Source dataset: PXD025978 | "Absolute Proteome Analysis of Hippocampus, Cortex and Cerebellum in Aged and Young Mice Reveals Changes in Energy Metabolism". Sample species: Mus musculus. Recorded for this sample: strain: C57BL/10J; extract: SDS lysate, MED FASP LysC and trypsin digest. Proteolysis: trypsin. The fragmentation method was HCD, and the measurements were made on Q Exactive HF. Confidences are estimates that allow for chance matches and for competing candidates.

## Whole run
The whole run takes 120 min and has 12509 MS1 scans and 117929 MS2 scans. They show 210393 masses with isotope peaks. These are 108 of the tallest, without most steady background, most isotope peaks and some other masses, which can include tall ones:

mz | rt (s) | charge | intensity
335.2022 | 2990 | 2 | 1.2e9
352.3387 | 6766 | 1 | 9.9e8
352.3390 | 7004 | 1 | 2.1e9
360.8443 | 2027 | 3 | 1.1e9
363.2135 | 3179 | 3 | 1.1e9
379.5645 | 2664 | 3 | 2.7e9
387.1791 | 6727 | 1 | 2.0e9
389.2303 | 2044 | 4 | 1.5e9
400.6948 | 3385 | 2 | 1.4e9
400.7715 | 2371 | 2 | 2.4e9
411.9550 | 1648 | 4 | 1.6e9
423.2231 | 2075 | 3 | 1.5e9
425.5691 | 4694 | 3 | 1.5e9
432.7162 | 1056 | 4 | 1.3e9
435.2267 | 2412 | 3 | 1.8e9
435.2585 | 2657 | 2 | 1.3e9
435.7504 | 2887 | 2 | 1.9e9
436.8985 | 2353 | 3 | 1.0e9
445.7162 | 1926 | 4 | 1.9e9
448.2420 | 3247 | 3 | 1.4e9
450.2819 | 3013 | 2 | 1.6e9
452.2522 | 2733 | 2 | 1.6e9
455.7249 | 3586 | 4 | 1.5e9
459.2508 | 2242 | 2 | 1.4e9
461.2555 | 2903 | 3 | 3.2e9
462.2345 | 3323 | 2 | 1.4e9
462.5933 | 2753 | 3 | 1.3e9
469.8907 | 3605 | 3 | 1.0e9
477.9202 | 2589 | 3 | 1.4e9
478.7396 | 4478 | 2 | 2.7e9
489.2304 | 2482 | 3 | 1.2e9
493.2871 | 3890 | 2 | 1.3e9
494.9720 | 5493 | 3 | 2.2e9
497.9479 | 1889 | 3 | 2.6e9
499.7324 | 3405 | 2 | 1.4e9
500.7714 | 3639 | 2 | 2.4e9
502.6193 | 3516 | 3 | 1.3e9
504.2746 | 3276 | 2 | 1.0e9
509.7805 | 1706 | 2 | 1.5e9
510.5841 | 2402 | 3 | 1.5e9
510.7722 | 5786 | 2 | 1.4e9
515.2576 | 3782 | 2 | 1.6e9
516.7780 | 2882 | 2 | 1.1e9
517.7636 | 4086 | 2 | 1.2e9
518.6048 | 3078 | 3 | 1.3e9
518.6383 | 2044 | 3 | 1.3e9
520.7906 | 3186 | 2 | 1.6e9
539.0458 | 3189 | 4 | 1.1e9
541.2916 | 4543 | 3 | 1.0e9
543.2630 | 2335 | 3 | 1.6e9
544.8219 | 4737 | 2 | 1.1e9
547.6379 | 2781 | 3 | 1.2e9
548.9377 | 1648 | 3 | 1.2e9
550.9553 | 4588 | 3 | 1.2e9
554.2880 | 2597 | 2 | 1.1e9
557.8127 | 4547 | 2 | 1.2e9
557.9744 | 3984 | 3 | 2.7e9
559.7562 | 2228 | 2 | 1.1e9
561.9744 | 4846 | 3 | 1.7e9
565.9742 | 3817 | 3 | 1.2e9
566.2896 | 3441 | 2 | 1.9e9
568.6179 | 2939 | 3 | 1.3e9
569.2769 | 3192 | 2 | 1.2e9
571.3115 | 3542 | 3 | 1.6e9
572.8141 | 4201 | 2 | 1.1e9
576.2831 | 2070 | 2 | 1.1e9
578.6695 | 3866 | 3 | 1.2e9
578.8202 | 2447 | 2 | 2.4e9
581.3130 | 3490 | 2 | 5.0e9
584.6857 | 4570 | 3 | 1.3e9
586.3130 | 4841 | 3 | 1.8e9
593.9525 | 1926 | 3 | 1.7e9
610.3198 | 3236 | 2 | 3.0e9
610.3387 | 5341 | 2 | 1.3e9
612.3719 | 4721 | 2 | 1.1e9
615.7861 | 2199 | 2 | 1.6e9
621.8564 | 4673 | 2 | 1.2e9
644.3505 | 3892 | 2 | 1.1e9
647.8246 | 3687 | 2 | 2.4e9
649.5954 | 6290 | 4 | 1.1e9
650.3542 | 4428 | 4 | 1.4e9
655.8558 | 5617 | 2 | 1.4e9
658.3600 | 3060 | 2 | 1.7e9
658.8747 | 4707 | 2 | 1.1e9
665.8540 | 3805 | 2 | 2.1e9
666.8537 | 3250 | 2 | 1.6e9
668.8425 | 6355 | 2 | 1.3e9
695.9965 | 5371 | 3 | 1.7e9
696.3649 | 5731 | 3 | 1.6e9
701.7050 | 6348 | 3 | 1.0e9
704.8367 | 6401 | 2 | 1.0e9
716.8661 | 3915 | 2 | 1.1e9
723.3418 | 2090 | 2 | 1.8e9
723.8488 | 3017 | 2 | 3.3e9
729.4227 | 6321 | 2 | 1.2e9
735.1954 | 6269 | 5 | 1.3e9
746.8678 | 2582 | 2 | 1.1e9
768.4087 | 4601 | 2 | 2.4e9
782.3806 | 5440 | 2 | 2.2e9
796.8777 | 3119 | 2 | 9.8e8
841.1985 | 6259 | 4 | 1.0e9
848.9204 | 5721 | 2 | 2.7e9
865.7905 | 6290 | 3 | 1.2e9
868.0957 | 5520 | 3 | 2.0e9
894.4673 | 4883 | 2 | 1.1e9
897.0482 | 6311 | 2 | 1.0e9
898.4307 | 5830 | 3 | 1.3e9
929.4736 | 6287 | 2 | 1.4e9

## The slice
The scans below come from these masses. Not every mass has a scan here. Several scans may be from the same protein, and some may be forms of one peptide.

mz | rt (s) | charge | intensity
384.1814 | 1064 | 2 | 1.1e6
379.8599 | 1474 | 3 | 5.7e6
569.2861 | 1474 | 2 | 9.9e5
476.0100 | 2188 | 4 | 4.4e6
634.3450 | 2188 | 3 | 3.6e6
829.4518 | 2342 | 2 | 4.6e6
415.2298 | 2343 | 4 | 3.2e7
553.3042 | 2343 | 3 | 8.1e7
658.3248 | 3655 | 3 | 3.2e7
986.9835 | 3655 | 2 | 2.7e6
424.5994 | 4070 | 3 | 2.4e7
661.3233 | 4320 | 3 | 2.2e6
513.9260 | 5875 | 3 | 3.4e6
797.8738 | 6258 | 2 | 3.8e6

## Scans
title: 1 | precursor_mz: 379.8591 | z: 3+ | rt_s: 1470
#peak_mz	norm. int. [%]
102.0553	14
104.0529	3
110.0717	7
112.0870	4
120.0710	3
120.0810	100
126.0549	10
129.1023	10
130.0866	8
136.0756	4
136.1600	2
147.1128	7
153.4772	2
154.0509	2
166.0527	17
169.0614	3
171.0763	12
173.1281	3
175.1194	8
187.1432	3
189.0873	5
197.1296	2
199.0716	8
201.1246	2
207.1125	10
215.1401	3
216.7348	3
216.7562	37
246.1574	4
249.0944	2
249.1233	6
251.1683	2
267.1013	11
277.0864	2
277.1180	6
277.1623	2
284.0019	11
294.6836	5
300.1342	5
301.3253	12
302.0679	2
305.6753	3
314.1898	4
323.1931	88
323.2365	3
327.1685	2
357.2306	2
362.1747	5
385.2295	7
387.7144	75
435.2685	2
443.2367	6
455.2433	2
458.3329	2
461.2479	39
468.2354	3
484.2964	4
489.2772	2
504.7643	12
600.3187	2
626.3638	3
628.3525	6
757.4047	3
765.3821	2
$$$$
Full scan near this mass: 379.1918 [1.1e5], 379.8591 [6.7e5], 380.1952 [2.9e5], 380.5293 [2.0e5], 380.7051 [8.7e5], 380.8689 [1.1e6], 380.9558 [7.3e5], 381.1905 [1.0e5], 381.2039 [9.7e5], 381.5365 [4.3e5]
Leading candidate: ESFEGSVRAR (0.99)
Peak annotations:
| m/z | ion |
|---|---|
| 175.1194 | y1 |
| 246.1574 | y2 |
| 251.1683 | y4++ |
| 294.6836 | y5++ |
| 323.1931 | y6++ |
| 387.7144 | y7++ |
| 461.2479 | y8++ |
| 504.7643 | y9++ |
| 385.2295 | y3-NH3 |
| 484.2964 | y4-NH3 |
| 628.3525 | y6-NH3 |
| 314.1898 | y6-H2O++ |
| 757.4047 | y7-NH3 |
| 199.0716 | b2-H2O |
| 102.0553 | a1 |
| 189.0873 | a2 |
| 249.1233 | internal-FE-CO |
| 277.1180 | internal-FE |
| 112.0870 | immonium R-NH3 |
| 120.0810 | immonium F |

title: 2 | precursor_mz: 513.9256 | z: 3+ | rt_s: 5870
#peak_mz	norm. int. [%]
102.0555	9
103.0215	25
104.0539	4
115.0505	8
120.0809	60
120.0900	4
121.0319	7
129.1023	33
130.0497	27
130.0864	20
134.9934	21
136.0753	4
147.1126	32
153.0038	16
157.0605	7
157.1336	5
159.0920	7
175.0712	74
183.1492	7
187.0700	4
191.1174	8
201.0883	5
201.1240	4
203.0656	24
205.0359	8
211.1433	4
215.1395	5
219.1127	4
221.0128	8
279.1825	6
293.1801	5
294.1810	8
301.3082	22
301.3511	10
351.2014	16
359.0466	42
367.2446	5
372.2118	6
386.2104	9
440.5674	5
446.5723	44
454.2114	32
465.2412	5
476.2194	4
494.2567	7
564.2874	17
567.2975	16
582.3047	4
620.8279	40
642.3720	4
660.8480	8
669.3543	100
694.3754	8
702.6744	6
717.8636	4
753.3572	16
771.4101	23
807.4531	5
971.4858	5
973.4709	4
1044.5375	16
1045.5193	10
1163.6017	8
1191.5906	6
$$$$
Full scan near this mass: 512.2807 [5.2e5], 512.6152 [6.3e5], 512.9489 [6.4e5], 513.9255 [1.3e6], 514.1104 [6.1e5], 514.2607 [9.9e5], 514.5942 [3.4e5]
Leading candidate: DSPLRFAGEICGFK (0.99)
Peak annotations:
| m/z | ion |
|---|---|
| 147.1126 | y1 |
| 294.1810 | y2 |
| 351.2014 | y3 |
| 454.2114 | y4 |
| 567.2975 | y5 |
| 753.3572 | y7 |
| 564.2874 | y10++ |
| 620.8279 | y11++ |
| 669.3543 | y12++ |
| 446.5723 | y12+++ |
| 203.0656 | b2 |
| 973.4709 | b9 |
| 129.1023 | y1-H2O |
| 130.0864 | y1-NH3 |
| 175.0712 | a2 |
| 183.1492 | internal-PL-CO |
| 187.0700 | internal-GE |
| 191.1174 | internal-FA-CO |
| 211.1433 | internal-PL |
| 219.1127 | internal-FA |
| 367.2446 | internal-PLR |
| 642.3720 | internal-PLRFAG |
| 102.0555 | immonium E |
| 120.0809 | immonium F |

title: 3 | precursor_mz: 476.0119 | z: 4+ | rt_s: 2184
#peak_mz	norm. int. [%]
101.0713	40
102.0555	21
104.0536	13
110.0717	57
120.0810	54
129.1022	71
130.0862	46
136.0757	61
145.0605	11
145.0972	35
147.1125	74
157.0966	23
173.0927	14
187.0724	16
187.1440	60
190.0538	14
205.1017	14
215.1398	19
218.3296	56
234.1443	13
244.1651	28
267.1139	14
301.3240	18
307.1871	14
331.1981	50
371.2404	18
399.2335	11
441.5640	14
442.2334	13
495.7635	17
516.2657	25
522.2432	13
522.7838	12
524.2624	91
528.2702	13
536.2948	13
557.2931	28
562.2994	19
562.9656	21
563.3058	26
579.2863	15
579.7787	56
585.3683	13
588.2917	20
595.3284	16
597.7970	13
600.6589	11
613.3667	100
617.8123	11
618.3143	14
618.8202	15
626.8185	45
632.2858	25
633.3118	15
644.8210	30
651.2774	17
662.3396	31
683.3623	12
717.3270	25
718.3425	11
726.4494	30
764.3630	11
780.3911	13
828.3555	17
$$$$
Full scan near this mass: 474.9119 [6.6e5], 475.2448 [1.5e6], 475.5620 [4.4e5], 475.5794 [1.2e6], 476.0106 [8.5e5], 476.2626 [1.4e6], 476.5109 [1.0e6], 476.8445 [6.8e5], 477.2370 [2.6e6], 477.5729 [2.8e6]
Leading candidate: TIRLELQGSNSRSQPSK (0.99)
Peak annotations:
| m/z | ion |
|---|---|
| 147.1125 | y1 |
| 234.1443 | y2 |
| 331.1981 | y3 |
| 524.2624 | y10++ |
| 588.2917 | y11++ |
| 562.9656 | y15+++ |
| 600.6589 | y16+++ |
| 215.1398 | b2 |
| 371.2404 | b3 |
| 613.3667 | b5 |
| 307.1871 | b5++ |
| 726.4494 | b6 |
| 129.1022 | y1-H2O |
| 130.0862 | y1-NH3 |
| 157.0966 | y3-H2O++ |
| 442.2334 | y4-NH3 |
| 579.2863 | y11-H2O++ |
| 579.7787 | y11-NH3++ |
| 187.1440 | a2 |
| 585.3683 | a5 |
| 145.0605 | internal-GS |
| 399.2335 | internal-RLE |
| 101.0713 | immonium Q |
| 102.0555 | immonium E |

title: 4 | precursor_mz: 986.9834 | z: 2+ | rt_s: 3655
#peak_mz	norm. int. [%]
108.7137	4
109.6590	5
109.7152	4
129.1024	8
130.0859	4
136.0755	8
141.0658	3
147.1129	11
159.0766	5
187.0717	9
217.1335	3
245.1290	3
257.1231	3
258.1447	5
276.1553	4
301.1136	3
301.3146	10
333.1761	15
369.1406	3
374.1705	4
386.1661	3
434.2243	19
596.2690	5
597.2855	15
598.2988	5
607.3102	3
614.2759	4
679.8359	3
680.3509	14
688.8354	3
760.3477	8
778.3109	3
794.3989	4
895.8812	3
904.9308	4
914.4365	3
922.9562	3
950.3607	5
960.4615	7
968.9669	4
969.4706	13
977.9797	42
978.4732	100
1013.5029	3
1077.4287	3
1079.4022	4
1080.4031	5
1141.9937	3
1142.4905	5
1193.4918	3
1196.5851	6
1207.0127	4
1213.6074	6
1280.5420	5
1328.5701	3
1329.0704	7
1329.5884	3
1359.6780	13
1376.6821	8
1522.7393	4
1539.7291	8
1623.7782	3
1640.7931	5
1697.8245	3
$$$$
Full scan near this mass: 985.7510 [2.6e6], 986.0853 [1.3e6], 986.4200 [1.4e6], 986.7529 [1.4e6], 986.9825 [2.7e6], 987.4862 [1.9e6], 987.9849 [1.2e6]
Leading candidate: QGAEIDGRSVSLYYTGEK (0.99)
Peak annotations:
| m/z | ion |
|---|---|
| 147.1129 | y1 |
| 276.1553 | y2 |
| 333.1761 | y3 |
| 434.2243 | y4 |
| 597.2855 | y5 |
| 760.3477 | y6 |
| 960.4615 | y8 |
| 1359.6780 | y12 |
| 680.3509 | y12++ |
| 794.3989 | y14++ |
| 922.9562 | y17++ |
| 257.1231 | b3 |
| 386.1661 | b4 |
| 614.2759 | b6 |
| 914.4365 | b9 |
| 1013.5029 | b10 |
| 1213.6074 | b12 |
| 607.3102 | b12++ |
| 1376.6821 | b13 |
| 688.8354 | b13++ |
| 1539.7291 | b14 |
| 1640.7931 | b15 |
| 1697.8245 | b16 |
| 129.1024 | y1-H2O |
| 130.0859 | y1-NH3 |
| 258.1447 | y2-H2O |
| 369.1406 | b4-NH3 |
| 596.2690 | b6-H2O |
| 1196.5851 | b12-NH3 |
| 598.2988 | b12-H2O++ |
| 679.8359 | b13-H2O++ |
| 1522.7393 | b14-NH3 |
| 1623.7782 | b15-NH3 |
| 904.9308 | b17-H2O++ |
| 977.9797 | prec-H2O++ |
| 978.4732 | prec-NH3++ |
| 141.0658 | internal-TG-H2O |
| 159.0766 | internal-TG |
| 136.0755 | immonium Y |
Further peaks fit a co-eluting peptide: GENPFEIQDHPQDQQIEGDEEDEEK [z=3] - b2 187.0717, b3 301.1136, y6 778.3109, y8 950.3607, y9 1079.4022

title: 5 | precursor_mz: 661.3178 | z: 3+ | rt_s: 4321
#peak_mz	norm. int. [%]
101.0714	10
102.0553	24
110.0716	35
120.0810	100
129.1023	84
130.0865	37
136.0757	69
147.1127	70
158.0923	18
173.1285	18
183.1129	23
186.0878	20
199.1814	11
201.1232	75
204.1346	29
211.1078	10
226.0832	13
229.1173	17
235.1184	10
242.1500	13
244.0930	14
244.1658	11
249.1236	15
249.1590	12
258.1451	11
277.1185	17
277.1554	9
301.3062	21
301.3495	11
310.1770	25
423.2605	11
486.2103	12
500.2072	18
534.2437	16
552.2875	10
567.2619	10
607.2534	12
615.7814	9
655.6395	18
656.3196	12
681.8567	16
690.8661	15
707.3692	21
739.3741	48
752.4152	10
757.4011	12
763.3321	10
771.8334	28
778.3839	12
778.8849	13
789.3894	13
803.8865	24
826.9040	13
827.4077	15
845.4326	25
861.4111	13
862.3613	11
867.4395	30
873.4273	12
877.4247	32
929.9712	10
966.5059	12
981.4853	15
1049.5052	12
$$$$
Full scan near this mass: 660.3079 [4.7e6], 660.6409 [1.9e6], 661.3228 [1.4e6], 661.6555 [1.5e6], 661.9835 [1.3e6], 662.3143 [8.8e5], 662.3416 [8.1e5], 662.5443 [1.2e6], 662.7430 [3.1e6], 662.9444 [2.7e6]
Leading candidate: EVFEDAM(+15.99)EIRLVSQDGK (0.90)
Peak annotations:
| m/z | ion |
|---|---|
| 147.1127 | y1 |
| 204.1346 | y2 |
| 534.2437 | y5 |
| 681.8567 | y12++ |
| 739.3741 | y13++ |
| 803.8865 | y14++ |
| 877.4247 | y15++ |
| 229.1173 | b2 |
| 129.1023 | y1-H2O |
| 130.0865 | y1-NH3 |
| 707.3692 | y13-CH4SO++ |
| 211.1078 | b2-H2O |
| 102.0553 | a1 |
| 201.1232 | a2 |
| 655.6395 | prec-NH3+++ |
| 101.0714 | immonium Q |
| 120.0810 | immonium F |

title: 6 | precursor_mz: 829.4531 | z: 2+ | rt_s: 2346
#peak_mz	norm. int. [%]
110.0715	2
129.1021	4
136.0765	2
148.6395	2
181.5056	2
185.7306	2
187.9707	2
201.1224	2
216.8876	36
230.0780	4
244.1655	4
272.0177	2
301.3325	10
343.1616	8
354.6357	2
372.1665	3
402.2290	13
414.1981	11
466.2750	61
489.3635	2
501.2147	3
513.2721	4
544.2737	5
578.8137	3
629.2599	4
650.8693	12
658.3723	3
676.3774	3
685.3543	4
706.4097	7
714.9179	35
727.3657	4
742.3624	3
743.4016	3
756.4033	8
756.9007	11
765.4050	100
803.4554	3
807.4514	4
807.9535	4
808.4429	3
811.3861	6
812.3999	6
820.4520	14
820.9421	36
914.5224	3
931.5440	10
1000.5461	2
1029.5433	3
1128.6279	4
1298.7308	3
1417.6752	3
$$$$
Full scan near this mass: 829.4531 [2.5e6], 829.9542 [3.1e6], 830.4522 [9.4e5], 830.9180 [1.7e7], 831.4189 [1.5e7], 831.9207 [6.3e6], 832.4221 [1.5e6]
Leading candidate: NDLAVVDVRTGTNRK (0.99)
Peak annotations:
| m/z | ion |
|---|---|
| 676.3774 | y6 |
| 931.5440 | y8 |
| 466.2750 | y8++ |
| 658.3723 | y12++ |
| 714.9179 | y13++ |
| 230.0780 | b2 |
| 343.1616 | b3 |
| 414.1981 | b4 |
| 513.2721 | b5 |
| 727.3657 | b7 |
| 756.4033 | b14++ |
| 129.1021 | y1-H2O |
| 914.5224 | y8-NH3 |
| 1029.5433 | y9-NH3 |
| 1128.6279 | y10-NH3 |
| 1298.7308 | y12-NH3 |
| 706.4097 | y13-NH3++ |
| 820.4520 | prec-H2O++ |
| 820.9421 | prec-NH3++ |
| 756.9007 | b14++ 13C |

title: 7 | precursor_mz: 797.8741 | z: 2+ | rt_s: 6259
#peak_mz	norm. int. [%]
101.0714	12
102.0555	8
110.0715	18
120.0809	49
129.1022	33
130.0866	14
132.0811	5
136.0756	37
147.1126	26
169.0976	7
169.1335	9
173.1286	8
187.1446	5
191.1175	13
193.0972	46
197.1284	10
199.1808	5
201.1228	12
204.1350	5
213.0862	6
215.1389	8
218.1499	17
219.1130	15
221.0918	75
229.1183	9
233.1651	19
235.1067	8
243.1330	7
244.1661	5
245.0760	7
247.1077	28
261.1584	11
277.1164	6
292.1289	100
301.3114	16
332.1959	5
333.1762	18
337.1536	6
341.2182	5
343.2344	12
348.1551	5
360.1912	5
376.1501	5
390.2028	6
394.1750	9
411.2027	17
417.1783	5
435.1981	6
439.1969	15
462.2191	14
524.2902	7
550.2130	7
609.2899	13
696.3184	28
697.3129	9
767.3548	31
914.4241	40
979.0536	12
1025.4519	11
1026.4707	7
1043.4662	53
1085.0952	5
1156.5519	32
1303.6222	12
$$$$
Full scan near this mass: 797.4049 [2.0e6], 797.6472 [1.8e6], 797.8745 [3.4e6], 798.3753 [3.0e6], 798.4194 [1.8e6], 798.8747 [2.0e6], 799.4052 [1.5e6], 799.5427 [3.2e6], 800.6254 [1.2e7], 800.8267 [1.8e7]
Leading candidate: GYAFIEFASFEDAK (0.99)
Peak annotations:
| m/z | ion |
|---|---|
| 147.1126 | y1 |
| 218.1499 | y2 |
| 333.1762 | y3 |
| 462.2191 | y4 |
| 609.2899 | y5 |
| 696.3184 | y6 |
| 767.3548 | y7 |
| 914.4241 | y8 |
| 1043.4662 | y9 |
| 1156.5519 | y10 |
| 1303.6222 | y11 |
| 221.0918 | b2 |
| 292.1289 | b3 |
| 439.1969 | b4 |
| 129.1022 | y1-H2O |
| 130.0866 | y1-NH3 |
| 201.1228 | y2-NH3 |
| 1025.4519 | y9-H2O |
| 193.0972 | a2 |
| 411.2027 | a4 |
| 191.1175 | internal-AF-CO |
| 215.1389 | internal-IE-CO |
| 219.1130 | internal-AF |
| 233.1651 | internal-FI-CO |
| 235.1067 | internal-YA |
| 243.1330 | internal-IE |
| 245.0760 | internal-ED |
| 261.1584 | internal-FI |
| 277.1164 | internal-EF |
| 332.1959 | internal-AFI |
| 348.1551 | internal-EFA |
| 390.2028 | internal-FIE |
| 102.0555 | immonium E |
| 120.0809 | immonium F |
| 136.0756 | immonium Y |

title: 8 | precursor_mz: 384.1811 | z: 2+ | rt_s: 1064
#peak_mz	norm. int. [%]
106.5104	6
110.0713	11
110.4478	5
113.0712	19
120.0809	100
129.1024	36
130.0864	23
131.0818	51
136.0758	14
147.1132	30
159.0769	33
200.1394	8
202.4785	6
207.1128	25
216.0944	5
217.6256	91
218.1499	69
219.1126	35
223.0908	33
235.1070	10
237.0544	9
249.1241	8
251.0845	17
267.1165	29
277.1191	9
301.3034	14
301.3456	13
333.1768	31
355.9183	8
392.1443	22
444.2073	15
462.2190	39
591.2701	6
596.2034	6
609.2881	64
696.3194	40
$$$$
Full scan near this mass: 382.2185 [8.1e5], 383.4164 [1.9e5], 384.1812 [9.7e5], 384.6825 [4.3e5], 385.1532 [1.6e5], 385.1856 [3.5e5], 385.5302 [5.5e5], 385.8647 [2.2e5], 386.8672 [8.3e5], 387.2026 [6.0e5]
Relative to scan 7, the neutral mass is about 827.39 Da lighter. Recurring here: scan 7's y1, y2, y3, y4, y5 and y6.
Leading candidate: ASFEDAK (0.99)
Peak annotations:
| m/z | ion |
|---|---|
| 147.1132 | y1 |
| 218.1499 | y2 |
| 333.1768 | y3 |
| 462.2190 | y4 |
| 609.2881 | y5 |
| 696.3194 | y6 |
| 159.0769 | b2 |
| 129.1024 | y1-H2O |
| 130.0864 | y1-NH3 |
| 200.1394 | y2-H2O |
| 444.2073 | y4-H2O |
| 131.0818 | a2 |
| 207.1128 | internal-SF-CO |
| 235.1070 | internal-SF |
| 249.1241 | internal-FE-CO |
| 277.1191 | internal-FE |
| 392.1443 | internal-FED |
| 120.0809 | immonium F |

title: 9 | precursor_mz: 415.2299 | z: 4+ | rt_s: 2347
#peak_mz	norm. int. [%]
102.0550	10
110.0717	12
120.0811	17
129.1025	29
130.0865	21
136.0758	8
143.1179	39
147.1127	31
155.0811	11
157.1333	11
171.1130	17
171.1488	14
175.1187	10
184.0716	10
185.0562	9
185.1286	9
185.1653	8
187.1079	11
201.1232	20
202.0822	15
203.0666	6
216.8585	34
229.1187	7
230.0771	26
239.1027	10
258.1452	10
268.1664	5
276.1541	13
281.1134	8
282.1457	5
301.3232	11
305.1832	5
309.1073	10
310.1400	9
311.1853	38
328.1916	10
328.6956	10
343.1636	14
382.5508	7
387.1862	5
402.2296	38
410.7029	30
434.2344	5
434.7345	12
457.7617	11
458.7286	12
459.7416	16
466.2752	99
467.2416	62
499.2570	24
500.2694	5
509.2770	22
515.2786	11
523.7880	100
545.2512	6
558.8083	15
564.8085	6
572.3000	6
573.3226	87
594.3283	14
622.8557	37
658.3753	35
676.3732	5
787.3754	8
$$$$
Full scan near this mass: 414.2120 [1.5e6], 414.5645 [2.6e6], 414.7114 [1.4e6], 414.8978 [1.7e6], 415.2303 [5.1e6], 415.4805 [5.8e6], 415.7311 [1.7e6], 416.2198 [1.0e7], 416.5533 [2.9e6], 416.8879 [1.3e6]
The same neutral mass as scan 6, at another charge and at about the same time. Shared peaks include scan 6's b2, b3, y6, y8++ and y12++.
Leading candidate: NDLAVVDVRTGTNRK (0.99)
Peak annotations:
| m/z | ion |
|---|---|
| 147.1127 | y1 |
| 676.3732 | y6 |
| 466.2752 | y8++ |
| 311.1853 | y8+++ |
| 523.7880 | y9++ |
| 573.3226 | y10++ |
| 382.5508 | y10+++ |
| 622.8557 | y11++ |
| 658.3753 | y12++ |
| 230.0771 | b2 |
| 343.1636 | b3 |
| 129.1025 | y1-H2O |
| 130.0865 | y1-NH3 |
| 457.7617 | y8-NH3++ |
| 515.2786 | y9-NH3++ |
| 564.8085 | y10-NH3++ |
| 594.3283 | b6-H2O |
| 202.0822 | a2 |
| 143.1179 | internal-AV-CO |
| 157.1333 | internal-LA-CO |
| 171.1130 | internal-AV |
| 185.1286 | internal-LA |
| 201.1232 | internal-DL-CO |
| 229.1187 | internal-DL |

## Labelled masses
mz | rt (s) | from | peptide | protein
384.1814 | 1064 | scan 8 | ASFEDAK | Ncl
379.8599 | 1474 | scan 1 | ESFEGSVRAR | Ncl
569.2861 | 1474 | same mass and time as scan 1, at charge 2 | ESFEGSVRAR | Ncl
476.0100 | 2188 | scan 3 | TIRLELQGSNSRSQPSK | Ncl
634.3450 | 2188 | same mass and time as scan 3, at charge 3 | TIRLELQGSNSRSQPSK | Ncl
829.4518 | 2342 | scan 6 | NDLAVVDVRTGTNRK | Ncl
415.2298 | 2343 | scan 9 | NDLAVVDVRTGTNRK | Ncl
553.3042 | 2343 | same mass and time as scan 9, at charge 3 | NDLAVVDVRTGTNRK | Ncl
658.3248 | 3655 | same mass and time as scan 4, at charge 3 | QGAEIDGRSVSLYYTGEK | Ncl
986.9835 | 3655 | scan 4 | QGAEIDGRSVSLYYTGEK | Ncl
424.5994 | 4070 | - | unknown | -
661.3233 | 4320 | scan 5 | EVFEDAM(+15.99)EIRLVSQDGK | Ncl
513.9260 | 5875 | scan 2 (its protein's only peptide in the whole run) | DSPLRFAGEICGFK | Clstn1 (rests on one peptide)
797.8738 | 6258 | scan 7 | GYAFIEFASFEDAK | Ncl

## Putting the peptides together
- Scans 1, 3, 4, 5, 6, 7, 8 and 9: 7 peptides of Nucleolin (Ncl, P09405). These scans cover residues 336-350, 413-429, 452-469, 525-538, 553-569 and 587-596 of its 707 residues.